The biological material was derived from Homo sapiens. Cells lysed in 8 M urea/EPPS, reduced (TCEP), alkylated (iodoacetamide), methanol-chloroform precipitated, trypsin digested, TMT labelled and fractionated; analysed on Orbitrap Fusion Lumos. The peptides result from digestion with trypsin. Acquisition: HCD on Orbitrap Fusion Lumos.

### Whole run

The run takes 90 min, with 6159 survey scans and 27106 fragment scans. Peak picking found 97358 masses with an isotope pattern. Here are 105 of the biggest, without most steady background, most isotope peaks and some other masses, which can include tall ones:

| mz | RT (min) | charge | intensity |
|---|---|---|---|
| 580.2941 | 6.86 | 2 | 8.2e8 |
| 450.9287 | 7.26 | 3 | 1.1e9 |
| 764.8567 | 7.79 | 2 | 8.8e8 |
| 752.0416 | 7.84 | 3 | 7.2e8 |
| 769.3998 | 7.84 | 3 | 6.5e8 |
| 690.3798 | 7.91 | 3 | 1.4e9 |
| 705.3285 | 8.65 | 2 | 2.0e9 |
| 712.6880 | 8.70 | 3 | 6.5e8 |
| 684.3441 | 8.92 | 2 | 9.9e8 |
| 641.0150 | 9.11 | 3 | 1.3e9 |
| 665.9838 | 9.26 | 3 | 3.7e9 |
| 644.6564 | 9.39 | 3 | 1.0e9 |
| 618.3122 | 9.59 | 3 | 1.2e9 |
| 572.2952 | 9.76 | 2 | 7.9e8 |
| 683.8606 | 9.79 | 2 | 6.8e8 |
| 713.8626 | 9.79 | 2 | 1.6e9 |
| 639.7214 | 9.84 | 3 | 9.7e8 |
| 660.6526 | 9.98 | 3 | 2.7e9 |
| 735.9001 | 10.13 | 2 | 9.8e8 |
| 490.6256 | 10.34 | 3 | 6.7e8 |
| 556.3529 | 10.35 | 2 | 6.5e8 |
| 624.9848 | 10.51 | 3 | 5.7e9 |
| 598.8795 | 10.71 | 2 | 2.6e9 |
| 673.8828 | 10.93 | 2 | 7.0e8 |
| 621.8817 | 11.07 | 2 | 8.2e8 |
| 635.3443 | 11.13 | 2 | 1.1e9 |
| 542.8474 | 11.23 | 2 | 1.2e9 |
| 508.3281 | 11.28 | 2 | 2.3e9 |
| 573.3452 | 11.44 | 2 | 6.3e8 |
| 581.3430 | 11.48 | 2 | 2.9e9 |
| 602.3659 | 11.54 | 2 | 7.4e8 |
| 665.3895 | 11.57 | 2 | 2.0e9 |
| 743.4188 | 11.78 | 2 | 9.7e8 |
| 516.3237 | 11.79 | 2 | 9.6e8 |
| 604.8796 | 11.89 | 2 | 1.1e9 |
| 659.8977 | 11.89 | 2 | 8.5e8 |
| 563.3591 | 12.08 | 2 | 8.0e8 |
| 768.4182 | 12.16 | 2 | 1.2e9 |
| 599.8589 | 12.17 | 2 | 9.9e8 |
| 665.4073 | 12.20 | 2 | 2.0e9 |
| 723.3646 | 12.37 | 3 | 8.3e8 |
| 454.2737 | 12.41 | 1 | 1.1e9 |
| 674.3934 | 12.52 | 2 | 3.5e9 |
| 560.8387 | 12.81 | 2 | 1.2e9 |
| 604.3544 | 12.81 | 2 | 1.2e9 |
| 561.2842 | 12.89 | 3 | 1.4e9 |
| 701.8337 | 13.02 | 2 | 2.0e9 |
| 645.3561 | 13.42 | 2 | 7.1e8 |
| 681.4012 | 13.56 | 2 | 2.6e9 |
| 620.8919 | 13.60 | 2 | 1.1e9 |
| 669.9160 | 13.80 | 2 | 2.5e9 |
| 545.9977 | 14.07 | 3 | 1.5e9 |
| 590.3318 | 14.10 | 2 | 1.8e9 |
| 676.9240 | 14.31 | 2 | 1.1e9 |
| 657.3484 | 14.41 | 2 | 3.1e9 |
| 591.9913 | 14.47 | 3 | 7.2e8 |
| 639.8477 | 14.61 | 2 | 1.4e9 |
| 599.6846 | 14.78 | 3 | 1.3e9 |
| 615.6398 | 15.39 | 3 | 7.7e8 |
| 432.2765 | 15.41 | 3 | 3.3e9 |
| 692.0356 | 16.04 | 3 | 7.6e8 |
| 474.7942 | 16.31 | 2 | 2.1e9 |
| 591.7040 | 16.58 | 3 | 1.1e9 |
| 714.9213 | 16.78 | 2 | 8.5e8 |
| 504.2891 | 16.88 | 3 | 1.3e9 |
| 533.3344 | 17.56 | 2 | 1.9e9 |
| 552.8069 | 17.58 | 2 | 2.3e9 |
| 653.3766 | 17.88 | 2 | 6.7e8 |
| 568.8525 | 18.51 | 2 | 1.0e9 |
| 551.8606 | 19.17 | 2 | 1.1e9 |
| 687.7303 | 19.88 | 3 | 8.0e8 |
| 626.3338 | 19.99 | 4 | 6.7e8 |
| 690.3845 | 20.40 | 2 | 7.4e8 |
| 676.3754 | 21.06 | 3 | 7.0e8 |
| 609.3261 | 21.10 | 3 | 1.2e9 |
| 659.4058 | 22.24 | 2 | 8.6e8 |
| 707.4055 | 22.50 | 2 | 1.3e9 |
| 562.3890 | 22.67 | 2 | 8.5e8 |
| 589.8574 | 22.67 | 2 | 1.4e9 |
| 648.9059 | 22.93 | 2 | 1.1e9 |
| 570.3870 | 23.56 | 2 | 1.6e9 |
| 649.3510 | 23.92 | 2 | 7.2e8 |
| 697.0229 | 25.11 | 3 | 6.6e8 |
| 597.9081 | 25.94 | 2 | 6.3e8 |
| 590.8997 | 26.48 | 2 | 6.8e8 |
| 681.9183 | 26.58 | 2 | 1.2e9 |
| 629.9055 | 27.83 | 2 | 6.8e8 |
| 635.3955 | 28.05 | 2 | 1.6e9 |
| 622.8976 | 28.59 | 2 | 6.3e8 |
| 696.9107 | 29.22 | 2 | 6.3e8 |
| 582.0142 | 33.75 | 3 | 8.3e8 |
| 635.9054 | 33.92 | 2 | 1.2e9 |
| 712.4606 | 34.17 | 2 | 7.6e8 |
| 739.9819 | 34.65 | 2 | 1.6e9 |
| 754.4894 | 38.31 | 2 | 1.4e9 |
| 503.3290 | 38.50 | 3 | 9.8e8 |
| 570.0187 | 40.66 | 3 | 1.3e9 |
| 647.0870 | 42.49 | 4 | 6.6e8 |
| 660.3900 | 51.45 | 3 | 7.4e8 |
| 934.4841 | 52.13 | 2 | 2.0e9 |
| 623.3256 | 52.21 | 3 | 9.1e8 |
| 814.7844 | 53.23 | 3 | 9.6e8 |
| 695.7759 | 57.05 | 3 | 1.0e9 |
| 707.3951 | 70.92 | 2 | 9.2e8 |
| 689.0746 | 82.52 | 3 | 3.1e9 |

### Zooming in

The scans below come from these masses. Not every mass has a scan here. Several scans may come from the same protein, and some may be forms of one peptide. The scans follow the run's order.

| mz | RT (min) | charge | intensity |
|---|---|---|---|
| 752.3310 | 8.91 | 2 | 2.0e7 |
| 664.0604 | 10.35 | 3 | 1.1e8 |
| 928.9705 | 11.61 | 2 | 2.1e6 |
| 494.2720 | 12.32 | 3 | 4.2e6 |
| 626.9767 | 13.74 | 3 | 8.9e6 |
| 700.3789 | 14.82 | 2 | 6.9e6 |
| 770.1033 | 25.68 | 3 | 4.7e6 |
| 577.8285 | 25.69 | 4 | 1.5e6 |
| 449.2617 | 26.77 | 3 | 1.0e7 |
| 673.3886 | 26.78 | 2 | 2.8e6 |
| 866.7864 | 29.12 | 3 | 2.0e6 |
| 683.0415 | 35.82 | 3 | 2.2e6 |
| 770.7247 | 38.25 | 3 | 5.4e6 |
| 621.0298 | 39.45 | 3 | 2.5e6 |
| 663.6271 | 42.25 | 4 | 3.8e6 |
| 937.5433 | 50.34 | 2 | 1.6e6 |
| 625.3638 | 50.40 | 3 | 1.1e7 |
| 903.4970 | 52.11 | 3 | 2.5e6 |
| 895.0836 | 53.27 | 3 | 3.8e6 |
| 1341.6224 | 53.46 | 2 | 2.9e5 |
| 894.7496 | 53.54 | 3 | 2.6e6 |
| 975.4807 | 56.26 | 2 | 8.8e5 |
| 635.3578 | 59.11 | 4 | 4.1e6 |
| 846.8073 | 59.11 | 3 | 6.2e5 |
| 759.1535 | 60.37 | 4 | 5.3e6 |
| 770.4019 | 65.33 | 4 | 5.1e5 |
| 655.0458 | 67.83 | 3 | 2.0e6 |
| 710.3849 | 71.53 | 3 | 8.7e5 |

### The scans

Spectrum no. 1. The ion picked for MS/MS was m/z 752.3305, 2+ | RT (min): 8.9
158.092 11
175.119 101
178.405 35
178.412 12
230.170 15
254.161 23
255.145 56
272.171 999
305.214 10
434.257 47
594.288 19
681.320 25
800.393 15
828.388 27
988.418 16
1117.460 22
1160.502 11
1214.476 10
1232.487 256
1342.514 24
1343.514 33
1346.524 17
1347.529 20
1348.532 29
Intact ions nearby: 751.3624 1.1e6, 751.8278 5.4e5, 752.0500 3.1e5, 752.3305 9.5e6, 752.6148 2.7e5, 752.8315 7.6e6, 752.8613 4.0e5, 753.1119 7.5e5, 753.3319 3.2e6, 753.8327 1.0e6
Matched peaks:
158.09,y1-NH3
175.12,y1
254.16,y2-H2O
255.15,y2-NH3
272.17,y2
305.21,tag ion
434.26,b1
594.29,b2
681.32,b3
800.39,a4
828.39,b4
988.42,b5
1117.46,b6
1214.48,b7-H2O
1232.49,b7
Potential peptides:
1) (+304.21)-EC(+57.02)SFC(+57.02)EDPR, probability 0.99
From: PHD finger protein 14 (PHF14, O94880)

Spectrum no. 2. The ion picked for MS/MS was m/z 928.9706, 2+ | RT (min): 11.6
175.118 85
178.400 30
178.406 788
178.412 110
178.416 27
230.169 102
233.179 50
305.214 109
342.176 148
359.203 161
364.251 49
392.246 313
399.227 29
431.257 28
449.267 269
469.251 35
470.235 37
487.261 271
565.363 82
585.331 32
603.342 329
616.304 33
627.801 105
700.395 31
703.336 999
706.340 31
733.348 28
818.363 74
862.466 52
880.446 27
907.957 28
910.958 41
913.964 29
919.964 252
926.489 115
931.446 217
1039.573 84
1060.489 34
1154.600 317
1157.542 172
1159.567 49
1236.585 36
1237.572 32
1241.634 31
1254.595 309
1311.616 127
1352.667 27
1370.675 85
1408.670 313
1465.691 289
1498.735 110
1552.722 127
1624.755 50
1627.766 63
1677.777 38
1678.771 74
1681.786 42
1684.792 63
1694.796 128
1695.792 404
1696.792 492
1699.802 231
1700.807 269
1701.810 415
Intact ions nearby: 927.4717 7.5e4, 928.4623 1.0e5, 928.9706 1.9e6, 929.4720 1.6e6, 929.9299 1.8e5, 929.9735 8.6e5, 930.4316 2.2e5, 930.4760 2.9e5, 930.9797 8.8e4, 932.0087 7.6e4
Matched peaks:
175.12,y1
305.21,tag ion
342.18,y3-NH3
359.20,y3
364.25,a1
392.25,b1
431.26,b2-H2O
449.27,b2
469.25,y4-H2O
470.24,y4-NH3
487.26,y4
585.33,b4-H2O
603.34,b4
616.30,y5
627.80,y11++
700.40,b5
703.34,y6
733.35,y14++
818.36,y7
919.96,prec-H2O++
926.49,b7
931.45,y8
1039.57,b8
1060.49,y9
1154.60,b9
1157.54,y10
1236.59,y11-H2O
1237.57,y11-NH3
1241.63,b10
1254.60,y11
1311.62,y12
1352.67,b11-H2O
1370.68,b11
1408.67,y13
1465.69,y14
1498.74,b12
Potential peptides:
1) (+304.21)-SGPGPPELDSEQPSR, probability 0.99
From: Centrosomal protein of 170 kDa protein B (CEP170B, Q9Y4F5)

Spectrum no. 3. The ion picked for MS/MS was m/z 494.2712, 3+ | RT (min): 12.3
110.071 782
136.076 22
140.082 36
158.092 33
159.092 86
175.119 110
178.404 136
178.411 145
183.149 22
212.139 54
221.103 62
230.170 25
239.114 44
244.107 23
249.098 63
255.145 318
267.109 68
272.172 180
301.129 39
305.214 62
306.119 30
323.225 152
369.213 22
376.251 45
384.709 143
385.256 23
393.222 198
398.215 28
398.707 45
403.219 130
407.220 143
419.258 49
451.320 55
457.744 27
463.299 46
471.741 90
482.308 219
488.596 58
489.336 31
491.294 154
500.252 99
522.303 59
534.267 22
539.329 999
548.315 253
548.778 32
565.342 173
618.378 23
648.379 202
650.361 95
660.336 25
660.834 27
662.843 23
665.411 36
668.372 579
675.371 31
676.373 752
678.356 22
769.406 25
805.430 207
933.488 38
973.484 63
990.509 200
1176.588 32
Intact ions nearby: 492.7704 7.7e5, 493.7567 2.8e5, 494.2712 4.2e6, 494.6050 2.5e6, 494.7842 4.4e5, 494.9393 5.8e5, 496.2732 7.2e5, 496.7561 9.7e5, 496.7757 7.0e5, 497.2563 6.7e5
Matched peaks:
110.07,imm. H
158.09,y1-NH3
159.09,imm. W
175.12,y1
239.11,int HE-CO
249.10,int HE-H2O
255.15,y2-NH3
267.11,int HE
272.17,y2
305.21,tag ion
385.26,y3
398.22,b4-H2O++
398.71,b4-NH3++
403.22,y7++
407.22,b4++
463.30,a1
471.74,b5++
482.31,y4
488.60,prec-NH3+++
491.29,b1
500.25,b6++
522.30,y5-NH3
539.33,y5
548.32,b2
548.78,b7++
648.38,a3
650.36,y6-H2O
668.37,y6
676.37,b3
805.43,y7
933.49,y8
973.48,y9-NH3
990.51,y9
Potential peptides:
1) (+304.21)-WGQHEGPLPR, probability 0.99
From: PAN2-PAN3 deadenylation complex subunit PAN3 (PAN3, Q58A45)

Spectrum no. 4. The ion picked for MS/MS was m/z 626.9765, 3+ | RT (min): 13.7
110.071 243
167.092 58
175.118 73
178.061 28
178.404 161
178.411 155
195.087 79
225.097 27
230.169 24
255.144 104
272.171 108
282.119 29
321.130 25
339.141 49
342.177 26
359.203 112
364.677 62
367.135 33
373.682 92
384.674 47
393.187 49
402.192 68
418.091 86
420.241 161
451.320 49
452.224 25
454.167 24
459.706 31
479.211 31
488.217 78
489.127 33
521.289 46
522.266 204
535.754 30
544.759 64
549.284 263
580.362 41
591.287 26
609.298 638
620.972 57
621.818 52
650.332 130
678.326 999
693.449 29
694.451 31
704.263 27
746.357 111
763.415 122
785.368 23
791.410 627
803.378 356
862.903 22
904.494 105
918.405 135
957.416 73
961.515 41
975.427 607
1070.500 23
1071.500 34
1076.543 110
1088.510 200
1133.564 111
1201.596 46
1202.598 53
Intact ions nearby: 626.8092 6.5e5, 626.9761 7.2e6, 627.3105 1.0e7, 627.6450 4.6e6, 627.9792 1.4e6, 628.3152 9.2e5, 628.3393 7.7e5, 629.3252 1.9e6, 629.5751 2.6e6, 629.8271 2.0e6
Matched peaks:
110.07,imm. H
167.09,int GH-CO
175.12,y1
195.09,int GH
225.10,int HS
255.14,y2-NH3
272.17,y2
282.12,int GHS
342.18,y3-NH3
359.20,y3
364.68,y6-H2O++
367.14,int GDGH
373.68,y6++
393.19,y7-H2O++
402.19,y7++
420.24,b1
459.71,y8++
479.21,y9-H2O++
488.22,y9++
521.29,a2
522.27,y4
535.75,y10-H2O++
544.76,y10++
549.28,b2
591.29,y5-H2O
609.30,y5
620.97,prec-H2O+++
650.33,a3
678.33,b3
746.36,y6
763.42,a4
785.37,y7-H2O
791.41,b4
803.38,y7
904.49,b5
918.41,y8
957.42,y9-H2O
961.52,b6
975.43,y9
1070.50,y10-H2O
1076.54,b7
1088.51,y10
1133.56,b8
1201.60,y11
1202.60,y11 isotope
Potential peptides:
1) (+304.21)-DEELLGDGHSYSPR, probability 0.99
From: Proteasome subunit beta type-4 (PSMB4, P28070)

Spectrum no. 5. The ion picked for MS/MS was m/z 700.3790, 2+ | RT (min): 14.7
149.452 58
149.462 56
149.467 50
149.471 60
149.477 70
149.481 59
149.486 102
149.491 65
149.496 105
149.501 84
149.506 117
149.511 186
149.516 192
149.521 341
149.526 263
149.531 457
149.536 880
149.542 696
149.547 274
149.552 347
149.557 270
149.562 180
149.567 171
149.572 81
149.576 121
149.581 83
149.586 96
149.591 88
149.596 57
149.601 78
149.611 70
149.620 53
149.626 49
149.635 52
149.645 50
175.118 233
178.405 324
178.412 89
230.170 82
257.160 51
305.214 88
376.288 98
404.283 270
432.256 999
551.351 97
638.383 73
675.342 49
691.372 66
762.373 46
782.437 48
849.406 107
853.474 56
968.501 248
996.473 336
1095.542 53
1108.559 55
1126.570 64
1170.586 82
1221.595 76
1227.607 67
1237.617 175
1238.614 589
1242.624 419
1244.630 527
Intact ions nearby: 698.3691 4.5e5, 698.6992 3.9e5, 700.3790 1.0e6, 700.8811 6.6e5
Matched peaks:
175.12,y1
257.16,y2-NH3
305.21,tag ion
376.29,a1
404.28,b1
432.26,y4
551.35,b2
638.38,b3
675.34,y7
691.37,prec-H2O++
762.37,y8
782.44,b5
849.41,y9
853.47,b6
968.50,b7
996.47,y10
1108.56,b9-H2O
1126.57,b9
Potential peptides:
1) (+304.21)-VFSSGADGTVR, probability 0.99
From: Ribosome biogenesis protein BOP1 (BOP1, Q14137)

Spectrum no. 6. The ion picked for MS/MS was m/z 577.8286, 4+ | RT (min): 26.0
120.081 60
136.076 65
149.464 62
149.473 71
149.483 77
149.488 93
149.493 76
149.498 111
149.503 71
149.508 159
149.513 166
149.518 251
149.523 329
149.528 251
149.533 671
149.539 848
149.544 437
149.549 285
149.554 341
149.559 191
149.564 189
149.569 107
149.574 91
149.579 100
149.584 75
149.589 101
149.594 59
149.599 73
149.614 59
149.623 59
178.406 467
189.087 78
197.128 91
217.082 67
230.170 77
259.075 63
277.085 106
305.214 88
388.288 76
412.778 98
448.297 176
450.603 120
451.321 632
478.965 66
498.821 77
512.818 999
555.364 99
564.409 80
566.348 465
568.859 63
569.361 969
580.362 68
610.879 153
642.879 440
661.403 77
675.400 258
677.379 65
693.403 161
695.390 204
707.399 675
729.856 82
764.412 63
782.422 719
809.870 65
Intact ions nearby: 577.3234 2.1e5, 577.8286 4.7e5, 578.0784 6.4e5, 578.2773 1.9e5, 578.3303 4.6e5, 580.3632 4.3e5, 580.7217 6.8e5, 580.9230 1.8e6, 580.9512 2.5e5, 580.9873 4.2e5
Matched peaks:
189.09,int SE-CO
217.08,int SE
259.08,int M(+15.99)E-H2O
277.09,int M(+15.99)E
305.21,tag ion
412.78,b2++
448.30,b3++
451.32,y1
512.82,b4++
566.35,y2
569.36,b5++
642.88,b6++
677.38,y3-H2O
695.39,y3
707.40,b7++
764.41,y4-H2O
782.42,y4
Potential peptides:
1) (+304.21)-SK(+304.21)AELM(+15.99)EISEDK(+304.21), probability 0.99
From: Lupus La protein (SSB, P05455)

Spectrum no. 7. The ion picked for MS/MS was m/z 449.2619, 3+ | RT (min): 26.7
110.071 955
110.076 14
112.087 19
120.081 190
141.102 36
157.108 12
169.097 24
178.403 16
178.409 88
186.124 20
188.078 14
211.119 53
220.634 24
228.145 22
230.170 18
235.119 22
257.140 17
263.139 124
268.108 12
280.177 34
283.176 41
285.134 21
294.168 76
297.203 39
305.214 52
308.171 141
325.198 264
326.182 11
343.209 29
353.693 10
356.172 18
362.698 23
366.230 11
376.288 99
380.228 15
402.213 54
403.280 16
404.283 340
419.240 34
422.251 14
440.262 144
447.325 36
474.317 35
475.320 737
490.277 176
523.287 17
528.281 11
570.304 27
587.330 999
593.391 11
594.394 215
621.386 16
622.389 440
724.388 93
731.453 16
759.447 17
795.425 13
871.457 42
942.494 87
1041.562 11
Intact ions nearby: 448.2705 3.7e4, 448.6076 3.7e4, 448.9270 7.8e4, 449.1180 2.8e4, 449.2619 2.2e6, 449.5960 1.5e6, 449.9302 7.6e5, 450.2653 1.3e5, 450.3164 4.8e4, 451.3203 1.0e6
Matched peaks:
110.07,imm. H
112.09,imm. R-NH3
120.08,imm. F
141.10,int PA-CO
169.10,int PA
228.15,int AR
235.12,int HP
257.14,int FH-CO
263.14,y2
285.13,int FH
294.17,y5++
305.21,tag ion
325.20,int PAR
356.17,int AFH
362.70,y6++
376.29,a1
380.23,b4++
402.21,y3-NH3
404.28,b1
419.24,y3
422.25,int PARP
447.33,a2
475.32,b2
490.28,y4
570.30,y5-NH3
587.33,y5
594.39,a3
622.39,b3
724.39,y6
731.45,a4
759.45,b4
871.46,y7
942.49,y8
Potential peptides:
1) (+304.21)-VAFHPARPF, probability 0.99
From: Ribosome biogenesis protein BOP1 (BOP1, Q14137)

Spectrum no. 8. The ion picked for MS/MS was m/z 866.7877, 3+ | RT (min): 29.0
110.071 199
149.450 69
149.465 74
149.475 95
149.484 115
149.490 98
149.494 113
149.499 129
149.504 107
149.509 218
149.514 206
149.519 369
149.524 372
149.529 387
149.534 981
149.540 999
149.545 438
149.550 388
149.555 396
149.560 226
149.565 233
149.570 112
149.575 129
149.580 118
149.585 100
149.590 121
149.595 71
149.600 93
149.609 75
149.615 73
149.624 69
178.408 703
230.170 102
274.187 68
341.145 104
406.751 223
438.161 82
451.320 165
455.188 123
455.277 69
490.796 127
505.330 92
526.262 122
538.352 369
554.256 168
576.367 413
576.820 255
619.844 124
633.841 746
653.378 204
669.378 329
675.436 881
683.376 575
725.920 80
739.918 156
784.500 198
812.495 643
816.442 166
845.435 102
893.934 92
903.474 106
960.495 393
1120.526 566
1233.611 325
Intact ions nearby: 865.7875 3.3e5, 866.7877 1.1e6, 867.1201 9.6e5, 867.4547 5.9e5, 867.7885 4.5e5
Matched peaks:
110.07,imm. H
341.15,int PAGD
406.75,b5++
451.32,y1
455.19,int PAGDN
455.28,b6++
490.80,b7++
505.33,b2
538.35,y2
554.26,int PAGDNV
576.37,b3
576.82,b9++
633.84,b10++
653.38,y3
675.44,b4
683.38,b11++
739.92,b12++
784.50,a5
812.50,b5
816.44,y4
893.93,y14++
903.47,y5
960.50,y6
1120.53,y7
1233.61,y8
Potential peptides:
1) (+304.21)-SLAVHPAGDNVIC(+57.02)GSYDSK(+304.21), probability 0.99
From: Ribosome biogenesis protein BOP1 (BOP1, Q14137)

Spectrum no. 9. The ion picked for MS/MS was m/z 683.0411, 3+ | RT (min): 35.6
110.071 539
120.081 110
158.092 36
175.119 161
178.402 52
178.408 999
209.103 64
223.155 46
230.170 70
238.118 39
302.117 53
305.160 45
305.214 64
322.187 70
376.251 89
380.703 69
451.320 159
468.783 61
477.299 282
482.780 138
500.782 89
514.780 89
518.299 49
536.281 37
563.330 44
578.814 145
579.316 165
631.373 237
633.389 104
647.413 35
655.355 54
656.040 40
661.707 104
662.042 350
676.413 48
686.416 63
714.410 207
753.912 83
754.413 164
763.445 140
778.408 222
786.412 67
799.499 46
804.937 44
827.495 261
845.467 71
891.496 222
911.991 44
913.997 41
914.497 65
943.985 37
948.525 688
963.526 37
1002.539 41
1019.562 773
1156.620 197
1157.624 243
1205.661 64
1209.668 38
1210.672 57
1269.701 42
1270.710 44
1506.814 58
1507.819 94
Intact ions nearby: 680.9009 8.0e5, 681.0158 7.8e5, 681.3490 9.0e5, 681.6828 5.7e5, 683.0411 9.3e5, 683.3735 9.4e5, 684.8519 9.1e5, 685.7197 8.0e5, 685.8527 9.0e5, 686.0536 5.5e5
Matched peaks:
110.07,imm. H
120.08,imm. F
158.09,y1-NH3
175.12,y1
209.10,int HA
302.12,int PGM(+15.99)
305.16,y2-NH3
305.21,tag ion
322.19,y2
376.25,b1
477.30,b2
514.78,b7++
563.33,y4
578.81,b9++
579.32,b9++ isotope
631.37,b4
661.71,prec-CH4SO+++
676.41,y5
714.41,b5-CH4SO
763.45,y6
778.41,b5
827.50,b6-CH4SO
891.50,b6
948.53,y8
1002.54,y9-NH3
1019.56,y9
1156.62,b9
1157.62,b9 isotope
1269.70,y11
1270.71,y11 isotope
1506.81,y14-CH4SO
1507.82,y14-CH4SO isotope
Potential peptides:
1) (+304.21)-ATPGM(+15.99)LHAGQSLQIFR, probability 0.99
From: Integrator complex subunit 11 (INTS11, Q5TA45)

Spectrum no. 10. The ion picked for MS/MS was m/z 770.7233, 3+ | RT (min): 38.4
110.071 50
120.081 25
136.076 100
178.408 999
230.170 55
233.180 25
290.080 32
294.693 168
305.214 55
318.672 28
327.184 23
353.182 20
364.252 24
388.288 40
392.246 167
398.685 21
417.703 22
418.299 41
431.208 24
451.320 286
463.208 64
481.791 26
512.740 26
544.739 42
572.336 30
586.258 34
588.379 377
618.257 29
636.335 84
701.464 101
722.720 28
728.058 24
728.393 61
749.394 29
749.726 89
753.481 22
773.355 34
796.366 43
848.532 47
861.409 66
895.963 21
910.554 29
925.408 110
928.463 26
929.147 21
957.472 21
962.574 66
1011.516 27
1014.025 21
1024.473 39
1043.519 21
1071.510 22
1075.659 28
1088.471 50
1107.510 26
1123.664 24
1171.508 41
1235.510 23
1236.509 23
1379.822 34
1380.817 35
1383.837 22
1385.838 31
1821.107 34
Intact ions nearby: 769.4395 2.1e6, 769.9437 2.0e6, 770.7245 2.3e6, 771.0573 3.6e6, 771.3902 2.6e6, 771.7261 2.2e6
Matched peaks:
110.07,imm. H
120.08,imm. F
136.08,imm. Y
290.08,int C(+57.02)E
294.69,y2++
305.21,tag ion
364.25,a1
392.25,b1
451.32,y1
481.79,y5++
572.34,b3-CH4SO
588.38,y2
636.34,b3
701.46,y3
749.39,y9-NH3++
796.37,b4
848.53,y4
861.41,b5-CH4SO
925.41,b5
962.57,y5
1024.47,b6-CH4SO
1075.66,y6
1088.47,b6
1171.51,b7-CH4SO
1235.51,b7
1236.51,b7 isotope
Potential peptides:
1) (+304.21)-SPM(+15.99)C(+57.02)EYM(+15.99)INFIHK(+304.21), probability 0.99
From: Transcriptional enhancer factor TEF-1 (TEAD1, P28347) (or a close relative)

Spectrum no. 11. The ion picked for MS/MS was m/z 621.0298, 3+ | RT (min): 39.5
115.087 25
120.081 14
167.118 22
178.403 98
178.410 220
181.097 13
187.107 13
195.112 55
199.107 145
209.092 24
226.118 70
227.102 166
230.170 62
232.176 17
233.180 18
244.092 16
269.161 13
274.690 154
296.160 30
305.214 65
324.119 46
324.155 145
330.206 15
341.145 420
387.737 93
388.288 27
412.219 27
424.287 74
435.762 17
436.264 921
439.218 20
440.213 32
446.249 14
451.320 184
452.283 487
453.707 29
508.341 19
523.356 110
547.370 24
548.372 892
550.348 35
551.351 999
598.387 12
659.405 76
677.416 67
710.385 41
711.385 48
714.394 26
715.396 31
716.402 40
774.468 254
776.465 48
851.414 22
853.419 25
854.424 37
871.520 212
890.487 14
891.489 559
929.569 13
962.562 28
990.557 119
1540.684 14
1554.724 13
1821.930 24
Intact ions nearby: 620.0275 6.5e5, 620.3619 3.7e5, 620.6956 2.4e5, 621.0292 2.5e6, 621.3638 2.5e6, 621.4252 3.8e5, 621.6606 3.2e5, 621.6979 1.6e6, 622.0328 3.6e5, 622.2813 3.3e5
Matched peaks:
120.08,imm. F
167.12,int PP-CO
195.11,int PP
199.11,int PE-CO
209.09,int PE-H2O
226.12,int PQ
227.10,int PE
244.09,int QD
274.69,y2++
305.21,tag ion
324.16,int PPE
330.21,y3-H2O++
341.15,int PQD
387.74,y4++
424.29,a1
436.26,y5++
440.21,int VPQD
451.32,y1
452.28,b1
523.36,a2
548.37,y2
551.35,b2
659.41,y3-H2O
677.42,y3
774.47,y4
776.47,b4
871.52,y5
891.49,b5
962.56,a6
990.56,b6
Potential peptides:
1) (+304.21)-FVPQDVPPEPK(+304.21), probability 0.99
From: PHD finger protein 14 (PHF14, O94880)

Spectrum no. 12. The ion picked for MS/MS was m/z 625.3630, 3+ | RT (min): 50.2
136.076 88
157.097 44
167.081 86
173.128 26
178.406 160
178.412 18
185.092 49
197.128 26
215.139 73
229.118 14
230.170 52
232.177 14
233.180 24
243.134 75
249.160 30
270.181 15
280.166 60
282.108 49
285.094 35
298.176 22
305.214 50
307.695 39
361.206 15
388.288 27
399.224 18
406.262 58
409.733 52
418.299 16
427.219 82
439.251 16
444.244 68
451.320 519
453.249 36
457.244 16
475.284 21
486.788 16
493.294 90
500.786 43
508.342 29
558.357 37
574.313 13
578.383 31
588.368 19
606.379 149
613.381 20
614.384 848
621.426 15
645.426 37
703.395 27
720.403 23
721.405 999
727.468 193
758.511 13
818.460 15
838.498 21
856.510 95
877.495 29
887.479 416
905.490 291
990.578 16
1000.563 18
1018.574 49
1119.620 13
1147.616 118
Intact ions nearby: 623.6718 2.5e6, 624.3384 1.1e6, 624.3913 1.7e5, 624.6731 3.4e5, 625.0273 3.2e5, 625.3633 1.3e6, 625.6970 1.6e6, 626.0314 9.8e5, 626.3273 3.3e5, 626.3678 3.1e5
Matched peaks:
136.08,imm. Y
157.10,int PS-CO
167.08,int PS-H2O
185.09,int PS
215.14,int LE-CO
229.12,int LD
243.13,int LE
280.17,int PSL-H2O
298.18,int PSL
305.21,tag ion
307.70,y2++
406.26,b1
427.22,int PSLE
451.32,y1
475.28,b2-H2O
493.29,b2
578.38,a3
588.37,b3-H2O
606.38,b3
614.38,y2
703.40,b4-H2O
721.41,b4
727.47,y3
818.46,b5
838.50,y4-H2O
856.51,y4
877.50,a6
887.48,b6-H2O
905.49,b6
990.58,a7
1000.56,b7-H2O
1018.57,b7
1119.62,a8
1147.62,b8
Potential peptides:
1) (+304.21)-TSLDPSLEIYK(+304.21), probability 0.99
From: Coiled-coil domain-containing protein 134 (CCDC134, Q9H6E4)

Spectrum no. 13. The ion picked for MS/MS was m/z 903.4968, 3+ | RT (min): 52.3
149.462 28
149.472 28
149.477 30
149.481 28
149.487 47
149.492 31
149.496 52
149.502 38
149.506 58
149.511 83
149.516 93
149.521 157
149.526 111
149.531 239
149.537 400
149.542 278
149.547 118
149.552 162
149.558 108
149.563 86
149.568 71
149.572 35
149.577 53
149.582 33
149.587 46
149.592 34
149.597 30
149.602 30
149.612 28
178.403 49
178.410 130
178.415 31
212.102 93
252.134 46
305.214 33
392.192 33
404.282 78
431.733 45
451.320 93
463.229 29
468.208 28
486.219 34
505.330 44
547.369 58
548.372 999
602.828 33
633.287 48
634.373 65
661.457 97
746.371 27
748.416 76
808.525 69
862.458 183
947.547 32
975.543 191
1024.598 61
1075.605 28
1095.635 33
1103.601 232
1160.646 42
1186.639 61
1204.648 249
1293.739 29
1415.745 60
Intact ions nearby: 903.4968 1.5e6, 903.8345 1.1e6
Matched peaks:
212.10,int PN
305.21,tag ion
404.28,b1
451.32,y1
486.22,int PTASE
505.33,b2
548.37,y2
633.29,int PTASEF
634.37,b3
661.46,y3
748.42,b4
808.53,y4
862.46,b5
947.55,a6
975.54,b6
1024.60,y6
1075.61,a7
1095.64,y7
1103.60,b7
1186.64,b8-H2O
1204.65,b8
1293.74,y9
1415.75,b10
Potential peptides:
1) (+304.21)-VTENNLQTPNPTASEFIPK(+304.21), probability 0.99
From: PAN2-PAN3 deadenylation complex subunit PAN3 (PAN3, Q58A45)

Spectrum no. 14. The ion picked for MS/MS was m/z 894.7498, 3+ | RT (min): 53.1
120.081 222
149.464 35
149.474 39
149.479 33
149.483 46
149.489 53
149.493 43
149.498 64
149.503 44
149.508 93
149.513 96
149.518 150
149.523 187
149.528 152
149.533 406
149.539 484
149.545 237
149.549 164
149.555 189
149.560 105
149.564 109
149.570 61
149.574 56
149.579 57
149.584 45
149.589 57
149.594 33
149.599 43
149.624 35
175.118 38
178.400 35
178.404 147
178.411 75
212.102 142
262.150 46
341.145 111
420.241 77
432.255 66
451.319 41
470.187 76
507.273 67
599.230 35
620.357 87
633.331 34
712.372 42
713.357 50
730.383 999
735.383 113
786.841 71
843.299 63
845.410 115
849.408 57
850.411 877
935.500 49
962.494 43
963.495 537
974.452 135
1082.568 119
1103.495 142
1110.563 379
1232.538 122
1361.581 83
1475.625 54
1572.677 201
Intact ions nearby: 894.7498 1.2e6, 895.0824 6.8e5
Matched peaks:
120.08,imm. F
175.12,y1
212.10,int PN
262.15,y2
341.15,int PNE
420.24,b1
432.26,y4
470.19,int PNEE
507.27,b2
599.23,int PNEEE
620.36,b3
633.33,y6
712.37,y7-H2O
713.36,y7-NH3
730.38,y7
735.38,b4
786.84,y14++
845.41,y8
850.41,b5
935.50,a6
963.50,b6
974.45,y9
1082.57,a7
1103.50,y10
1110.56,b7
1232.54,y11
1361.58,y12
1475.63,y13
1572.68,y14
Potential peptides:
1) (+304.21)-DSLDDLFPNEEEEDPSNGLSR, probability 0.99
From: Kinesin light chain 4 (KLC4, Q9NSK0)

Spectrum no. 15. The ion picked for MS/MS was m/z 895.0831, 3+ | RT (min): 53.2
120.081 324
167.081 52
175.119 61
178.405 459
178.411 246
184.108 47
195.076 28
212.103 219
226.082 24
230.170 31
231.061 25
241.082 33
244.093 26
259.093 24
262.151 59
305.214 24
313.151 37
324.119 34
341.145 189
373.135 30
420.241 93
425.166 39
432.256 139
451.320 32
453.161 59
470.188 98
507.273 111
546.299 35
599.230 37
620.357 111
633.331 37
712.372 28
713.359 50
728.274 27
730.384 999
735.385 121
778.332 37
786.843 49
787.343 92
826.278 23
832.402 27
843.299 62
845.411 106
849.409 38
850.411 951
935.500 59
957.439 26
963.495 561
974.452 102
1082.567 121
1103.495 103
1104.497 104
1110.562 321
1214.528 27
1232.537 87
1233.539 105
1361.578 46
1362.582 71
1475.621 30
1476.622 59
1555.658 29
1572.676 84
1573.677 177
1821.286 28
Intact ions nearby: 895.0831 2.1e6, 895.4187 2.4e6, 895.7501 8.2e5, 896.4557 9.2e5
Matched peaks:
120.08,imm. F
175.12,y1
184.11,int PN-CO
212.10,int PN
226.08,int NE-H2O
231.06,int DD
241.08,int EE-H2O
244.09,int NE
259.09,int EE
262.15,y2
305.21,tag ion
341.15,int PNE
373.14,int NEE
420.24,b1
432.26,y4
470.19,int PNEE
507.27,b2
546.30,y5
599.23,int PNEEE
620.36,b3
633.33,y6
712.37,y7-H2O
713.36,y7-NH3
728.27,int PNEEEE
730.38,y7
735.39,b4
778.33,y14-NH3++
786.84,y14++
787.34,y14++ isotope
832.40,b5-H2O
845.41,y8
850.41,b5
935.50,a6
963.50,b6
974.45,y9
1082.57,a7
1103.50,y10
1104.50,y10 isotope
1110.56,b7
1214.53,y11-H2O
1232.54,y11
1233.54,y11 isotope
1361.58,y12
1362.58,y12 isotope
1475.62,y13
1476.62,y13 isotope
1555.66,y14-NH3
1572.68,y14
1573.68,y14 isotope
Potential peptides:
1) (+304.21)-DSLDDLFPNEEEEDPSNGLSR via the M+1 peak, probability 0.99
From: Kinesin light chain 4 (KLC4, Q9NSK0)

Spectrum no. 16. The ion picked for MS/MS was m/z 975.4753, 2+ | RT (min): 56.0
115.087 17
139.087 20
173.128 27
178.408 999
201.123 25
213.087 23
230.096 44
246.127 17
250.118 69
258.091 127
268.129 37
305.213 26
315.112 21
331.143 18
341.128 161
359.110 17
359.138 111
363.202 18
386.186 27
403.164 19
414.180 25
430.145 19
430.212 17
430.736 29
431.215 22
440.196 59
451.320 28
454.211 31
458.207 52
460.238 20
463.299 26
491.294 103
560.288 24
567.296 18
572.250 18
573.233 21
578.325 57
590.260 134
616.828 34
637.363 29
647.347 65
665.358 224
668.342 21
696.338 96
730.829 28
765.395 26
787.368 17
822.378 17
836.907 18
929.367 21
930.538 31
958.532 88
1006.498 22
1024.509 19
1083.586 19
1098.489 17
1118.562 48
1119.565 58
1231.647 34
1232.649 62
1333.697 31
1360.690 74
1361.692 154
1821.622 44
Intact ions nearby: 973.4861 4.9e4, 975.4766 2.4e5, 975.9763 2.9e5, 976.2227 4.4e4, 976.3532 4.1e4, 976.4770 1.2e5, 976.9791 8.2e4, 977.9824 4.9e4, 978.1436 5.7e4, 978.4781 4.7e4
Matched peaks:
305.21,tag ion
341.13,int PC(+57.02)T-H2O
359.14,int PC(+57.02)T
403.16,int C(+57.02)LE
454.21,int PPVC(+57.02)
458.21,int PC(+57.02)TV
463.30,a1
491.29,b1
567.30,int PPVC(+57.02)L
572.25,y5-H2O
573.23,y5-NH3
578.33,b2
590.26,y5
637.36,a3
647.35,b3-H2O
665.36,b3
696.34,int PPVC(+57.02)LE
930.54,a6
958.53,b6
1118.56,b7
1119.57,b7 isotope
1231.65,b8
1360.69,b9
Potential peptides:
1) (+304.21)-WSSPPVC(+57.02)LEPC(+57.02)TVN, probability 0.99
From: Coagulation factor XIII B chain (F13B, P05160)

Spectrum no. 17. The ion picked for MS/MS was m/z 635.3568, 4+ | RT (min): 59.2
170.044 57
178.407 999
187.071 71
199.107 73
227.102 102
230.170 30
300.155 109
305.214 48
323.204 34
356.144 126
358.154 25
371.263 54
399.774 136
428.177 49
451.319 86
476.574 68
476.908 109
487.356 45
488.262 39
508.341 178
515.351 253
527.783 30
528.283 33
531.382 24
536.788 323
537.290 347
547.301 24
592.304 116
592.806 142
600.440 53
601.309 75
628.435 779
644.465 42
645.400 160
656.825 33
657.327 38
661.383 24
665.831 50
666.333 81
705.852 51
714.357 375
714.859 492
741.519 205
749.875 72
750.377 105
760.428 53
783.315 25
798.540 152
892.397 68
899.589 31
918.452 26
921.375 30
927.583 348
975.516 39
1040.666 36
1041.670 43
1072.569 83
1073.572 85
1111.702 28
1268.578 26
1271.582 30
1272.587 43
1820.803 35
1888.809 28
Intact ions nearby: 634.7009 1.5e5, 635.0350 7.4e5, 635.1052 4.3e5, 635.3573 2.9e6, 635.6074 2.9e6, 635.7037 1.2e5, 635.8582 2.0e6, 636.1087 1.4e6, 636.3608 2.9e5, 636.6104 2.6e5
Matched peaks:
187.07,int GE
199.11,int PE-CO
227.10,int PE
300.16,int IGE
305.21,tag ion
323.20,y3++
356.14,int PEE
428.18,int PSQD
451.32,y1
476.57,y10+++
476.91,y10+++ isotope
487.36,a2
488.26,y6++
508.34,y2
515.35,b2
527.78,y7-H2O++
528.28,y7-H2O++ isotope
536.79,y7++
537.29,y7++ isotope
592.30,y8-H2O++
592.81,y8-H2O++ isotope
600.44,a3
601.31,y8++
628.44,b3
645.40,y3
656.83,y9-H2O++
657.33,y9-H2O++ isotope
665.83,y9++
666.33,y9++ isotope
714.36,y10++
714.86,y10++ isotope
741.52,b4
749.88,y11++
750.38,y11++ isotope
760.43,y4
798.54,b5
899.59,a6
927.58,b6
975.52,y6
1040.67,b7
1041.67,b7 isotope
1072.57,y7
1073.57,y7 isotope
1111.70,b8
Potential peptides:
1) (+304.21)-PLLIGELAPEEPSQDHGK(+304.21), probability 0.99
From: Acyl-CoA 6-desaturase (FADS2, O95864)

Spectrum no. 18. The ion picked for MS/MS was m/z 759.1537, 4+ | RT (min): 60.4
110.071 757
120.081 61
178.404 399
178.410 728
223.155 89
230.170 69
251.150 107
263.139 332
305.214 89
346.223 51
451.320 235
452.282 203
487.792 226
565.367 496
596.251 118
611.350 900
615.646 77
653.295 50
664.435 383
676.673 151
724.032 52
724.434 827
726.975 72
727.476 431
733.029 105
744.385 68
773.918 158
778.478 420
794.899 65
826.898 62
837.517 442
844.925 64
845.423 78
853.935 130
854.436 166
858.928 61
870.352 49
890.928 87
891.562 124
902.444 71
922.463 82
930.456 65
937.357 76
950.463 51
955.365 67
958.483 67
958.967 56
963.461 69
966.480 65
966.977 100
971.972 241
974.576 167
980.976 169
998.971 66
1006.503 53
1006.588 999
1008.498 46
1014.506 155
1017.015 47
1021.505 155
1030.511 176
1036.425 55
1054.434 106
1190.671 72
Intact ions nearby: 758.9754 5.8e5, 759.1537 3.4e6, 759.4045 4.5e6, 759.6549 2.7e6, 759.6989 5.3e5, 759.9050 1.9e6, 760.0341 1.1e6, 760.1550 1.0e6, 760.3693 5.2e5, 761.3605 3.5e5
Matched peaks:
110.07,imm. H
120.08,imm. F
223.16,int HL-CO
251.15,int HL
305.21,tag ion
451.32,y1
452.28,b1
487.79,y5++
565.37,b2
611.35,y2
664.44,b3
676.67,y15+++
724.43,y3
733.03,b17+++
744.39,b10++
773.92,y11++
778.48,b4
837.52,y4
844.93,b12++
845.42,y12-NH3++
853.94,y12++
854.44,y12++ isotope
891.56,b5
922.46,y13++
930.46,b14++
971.97,b15-H2O++
974.58,y5
980.98,b15++
1006.59,b6
1014.51,y15++
1021.51,b16-H2O++
1030.51,b16++
1190.67,b8
Potential peptides:
1) (+304.21)-FLVNLDPSHC(+57.02)SNNGTVHLIC(+57.02)K(+304.21), probability 0.99
From: Mediator of RNA polymerase II transcription subunit 15 (MED15, Q96RN5)

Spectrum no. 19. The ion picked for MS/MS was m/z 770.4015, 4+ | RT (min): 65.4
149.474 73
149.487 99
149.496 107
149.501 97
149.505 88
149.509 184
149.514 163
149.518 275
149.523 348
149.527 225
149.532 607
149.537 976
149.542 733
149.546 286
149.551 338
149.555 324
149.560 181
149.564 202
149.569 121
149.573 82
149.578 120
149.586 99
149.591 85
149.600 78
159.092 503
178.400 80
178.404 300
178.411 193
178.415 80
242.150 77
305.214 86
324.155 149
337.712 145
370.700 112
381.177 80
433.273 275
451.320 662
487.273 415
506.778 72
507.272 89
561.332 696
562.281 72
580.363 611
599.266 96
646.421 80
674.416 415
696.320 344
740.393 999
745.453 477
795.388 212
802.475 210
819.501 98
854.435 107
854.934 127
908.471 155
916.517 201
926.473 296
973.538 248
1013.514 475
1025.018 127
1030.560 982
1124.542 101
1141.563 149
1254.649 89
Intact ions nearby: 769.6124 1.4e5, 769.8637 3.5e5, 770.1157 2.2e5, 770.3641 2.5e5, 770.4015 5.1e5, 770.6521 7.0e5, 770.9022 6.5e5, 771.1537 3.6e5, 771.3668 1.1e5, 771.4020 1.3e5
Matched peaks:
159.09,imm. W
242.15,int QL
305.21,tag ion
324.16,int PPE
370.70,y3++
381.18,int GPPE
433.27,b1
451.32,y1
561.33,b2
562.28,y6-H2O++
580.36,y2
599.27,int PEGSLD
646.42,a3
674.42,b3
740.39,y3
745.45,b4
802.48,b5
854.44,y12-H2O++
854.93,y12-NH3++
908.47,y4-H2O
916.52,b6
926.47,y4
973.54,b7
1013.51,y5
1025.02,y15++
1030.56,b8
1124.54,y6-NH3
1141.56,y6
1254.65,y7
Potential peptides:
1) (+304.21)-QQLAGNGGPPEGSLDVLQSWC(+57.02)EK(+304.21), probability 0.99
From: Signal transducer and activator of transcription 5A (STAT5A, P42229) (or a close relative)

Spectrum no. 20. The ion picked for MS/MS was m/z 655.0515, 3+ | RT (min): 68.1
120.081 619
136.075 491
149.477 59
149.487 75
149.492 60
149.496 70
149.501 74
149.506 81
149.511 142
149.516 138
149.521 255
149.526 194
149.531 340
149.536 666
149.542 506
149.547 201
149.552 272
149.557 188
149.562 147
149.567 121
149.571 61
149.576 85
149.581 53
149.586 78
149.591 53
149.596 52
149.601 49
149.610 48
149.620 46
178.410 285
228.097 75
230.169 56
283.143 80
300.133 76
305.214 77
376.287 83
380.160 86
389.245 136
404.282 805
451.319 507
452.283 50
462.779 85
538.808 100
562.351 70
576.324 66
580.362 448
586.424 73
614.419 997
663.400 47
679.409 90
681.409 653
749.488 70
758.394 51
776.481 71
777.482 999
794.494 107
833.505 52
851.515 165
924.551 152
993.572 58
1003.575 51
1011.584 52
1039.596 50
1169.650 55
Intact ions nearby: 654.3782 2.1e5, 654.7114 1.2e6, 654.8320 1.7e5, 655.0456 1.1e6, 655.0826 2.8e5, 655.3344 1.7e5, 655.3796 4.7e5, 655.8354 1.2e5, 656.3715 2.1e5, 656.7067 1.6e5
Matched peaks:
120.08,imm. F
136.08,imm. Y
305.21,tag ion
376.29,a1
404.28,b1
451.32,y1
562.35,y2-H2O
580.36,y2
586.42,a3
614.42,b3
663.40,y3-H2O
681.41,y3
749.49,a4
776.48,y4-H2O
777.48,b4
794.49,y4
833.51,y5-H2O
851.52,y5
924.55,b5
993.57,b6-H2O
1011.58,b6
1039.60,y7
1169.65,b8
Potential peptides:
1) (+304.21)-VPIYFSTGLTEK(+304.21), probability 0.99
From: Integrator complex subunit 11 (INTS11, Q5TA45)

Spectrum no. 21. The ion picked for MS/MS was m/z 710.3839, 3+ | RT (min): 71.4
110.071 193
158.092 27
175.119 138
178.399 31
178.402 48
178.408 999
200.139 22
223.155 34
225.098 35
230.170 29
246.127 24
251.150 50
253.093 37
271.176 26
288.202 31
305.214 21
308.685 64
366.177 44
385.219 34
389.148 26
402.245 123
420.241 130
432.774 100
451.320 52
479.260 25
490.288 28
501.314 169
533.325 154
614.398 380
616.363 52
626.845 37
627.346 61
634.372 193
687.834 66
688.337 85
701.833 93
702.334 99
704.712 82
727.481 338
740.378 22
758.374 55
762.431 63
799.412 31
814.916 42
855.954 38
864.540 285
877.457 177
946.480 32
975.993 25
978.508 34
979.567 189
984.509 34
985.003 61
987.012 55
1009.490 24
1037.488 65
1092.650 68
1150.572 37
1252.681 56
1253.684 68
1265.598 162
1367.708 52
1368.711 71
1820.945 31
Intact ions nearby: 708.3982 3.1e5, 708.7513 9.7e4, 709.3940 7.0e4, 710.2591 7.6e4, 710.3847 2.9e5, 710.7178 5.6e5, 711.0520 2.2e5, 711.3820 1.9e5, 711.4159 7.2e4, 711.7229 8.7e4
Matched peaks:
110.07,imm. H
158.09,y1-NH3
175.12,y1
223.16,int HL-CO
225.10,int DH-CO
251.15,int HL
253.09,int DH
271.18,y2-NH3
288.20,y2
305.21,tag ion
366.18,int LDH
385.22,y3-NH3
389.15,int DC(+57.02)L
402.25,y3
420.24,b1
432.77,y7++
479.26,int LDHL
490.29,y8++
501.31,y4
533.33,b2
614.40,y5
616.36,b3-H2O
626.85,y10++
634.37,b3
701.83,b9++
702.33,b9++ isotope
704.71,prec-NH3+++
727.48,y6
758.37,b10++
762.43,b4
814.92,b11++
864.54,y7
877.46,b5
979.57,y8
1009.49,a6
1037.49,b6
1092.65,y9
1150.57,b7
1252.68,y10
1253.68,y10 isotope
1265.60,b8
1367.71,y11
1368.71,y11 isotope
Potential peptides:
1) (+304.21)-DLTQDC(+57.02)LDHLLVNLR, probability 0.99
From: Adenylate kinase 7 (AK7, Q96M32)

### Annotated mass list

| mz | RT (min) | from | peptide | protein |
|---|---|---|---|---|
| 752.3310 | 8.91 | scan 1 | (+304.21)-EC(+57.02)SFC(+57.02)EDPR | PHF14 |
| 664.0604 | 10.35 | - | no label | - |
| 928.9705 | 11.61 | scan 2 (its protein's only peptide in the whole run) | (+304.21)-SGPGPPELDSEQPSR | CEP170B (rests on one peptide) |
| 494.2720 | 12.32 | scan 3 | (+304.21)-WGQHEGPLPR | PAN3 |
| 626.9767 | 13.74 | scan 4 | (+304.21)-DEELLGDGHSYSPR | PSMB4 |
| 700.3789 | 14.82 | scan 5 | (+304.21)-VFSSGADGTVR | BOP1 |
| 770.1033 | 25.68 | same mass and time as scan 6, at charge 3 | (+304.21)-SK(+304.21)AELM(+15.99)EISEDK(+304.21) | SSB |
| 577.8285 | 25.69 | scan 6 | (+304.21)-SK(+304.21)AELM(+15.99)EISEDK(+304.21) | SSB |
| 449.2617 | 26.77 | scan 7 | (+304.21)-VAFHPARPF | BOP1 |
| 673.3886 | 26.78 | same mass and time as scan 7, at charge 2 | (+304.21)-VAFHPARPF | BOP1 |
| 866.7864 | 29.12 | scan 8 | (+304.21)-SLAVHPAGDNVIC(+57.02)GSYDSK(+304.21) | BOP1 |
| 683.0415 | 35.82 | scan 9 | (+304.21)-ATPGM(+15.99)LHAGQSLQIFR | INTS11 |
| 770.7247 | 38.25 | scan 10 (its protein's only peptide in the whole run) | (+304.21)-SPM(+15.99)C(+57.02)EYM(+15.99)INFIHK(+304.21) | TEAD1 (or a close relative) (rests on one peptide) |
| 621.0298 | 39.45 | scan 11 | (+304.21)-FVPQDVPPEPK(+304.21) | PHF14 |
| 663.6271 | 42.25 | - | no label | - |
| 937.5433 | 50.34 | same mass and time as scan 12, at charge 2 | (+304.21)-TSLDPSLEIYK(+304.21) | CCDC134 |
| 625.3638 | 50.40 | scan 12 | (+304.21)-TSLDPSLEIYK(+304.21) | CCDC134 |
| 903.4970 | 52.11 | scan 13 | (+304.21)-VTENNLQTPNPTASEFIPK(+304.21) | PAN3 |
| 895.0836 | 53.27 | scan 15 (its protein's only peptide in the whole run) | (+304.21)-DSLDDLFPNEEEEDPSNGLSR via the M+1 peak | KLC4 (rests on one peptide) |
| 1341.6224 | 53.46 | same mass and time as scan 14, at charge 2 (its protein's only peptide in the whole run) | (+304.21)-DSLDDLFPNEEEEDPSNGLSR | KLC4 (rests on one peptide) |
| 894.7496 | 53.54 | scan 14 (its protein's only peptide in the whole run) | (+304.21)-DSLDDLFPNEEEEDPSNGLSR | KLC4 (rests on one peptide) |
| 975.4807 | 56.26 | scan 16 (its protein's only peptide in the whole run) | (+304.21)-WSSPPVC(+57.02)LEPC(+57.02)TVN | F13B (rests on one peptide) |
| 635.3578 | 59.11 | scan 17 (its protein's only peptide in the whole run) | (+304.21)-PLLIGELAPEEPSQDHGK(+304.21) | FADS2 (rests on one peptide) |
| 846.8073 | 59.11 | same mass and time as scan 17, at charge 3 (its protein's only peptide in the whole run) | (+304.21)-PLLIGELAPEEPSQDHGK(+304.21) | FADS2 (rests on one peptide) |
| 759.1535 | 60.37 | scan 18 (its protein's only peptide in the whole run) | (+304.21)-FLVNLDPSHC(+57.02)SNNGTVHLIC(+57.02)K(+304.21) | MED15 (rests on one peptide) |
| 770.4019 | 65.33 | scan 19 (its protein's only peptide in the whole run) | (+304.21)-QQLAGNGGPPEGSLDVLQSWC(+57.02)EK(+304.21) | STAT5A (or a close relative) (rests on one peptide) |
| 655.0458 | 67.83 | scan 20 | (+304.21)-VPIYFSTGLTEK(+304.21) | INTS11 |
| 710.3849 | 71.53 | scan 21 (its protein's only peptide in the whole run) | (+304.21)-DLTQDC(+57.02)LDHLLVNLR | AK7 (rests on one peptide) |

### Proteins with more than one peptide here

- Scans 1 and 11: 2 peptides of PHD finger protein 14 (PHF14, O94880). These scans cover residues 440-448 and 810-820 of its 948 residues.
- Scans 3 and 13: 2 peptides of PAN2-PAN3 deadenylation complex subunit PAN3 (PAN3, Q58A45). These scans cover residues 278-296 and 597-606 of its 887 residues.
- Scans 5, 7 and 8: 3 peptides of Ribosome biogenesis protein BOP1 (BOP1, Q14137). These scans cover residues 585-593, 625-643 and 733-743 of its 746 residues.
- Scans 9 and 20: 2 peptides of Integrator complex subunit 11 (INTS11, Q5TA45). These scans cover residues 263-274 and 323-338 of its 600 residues.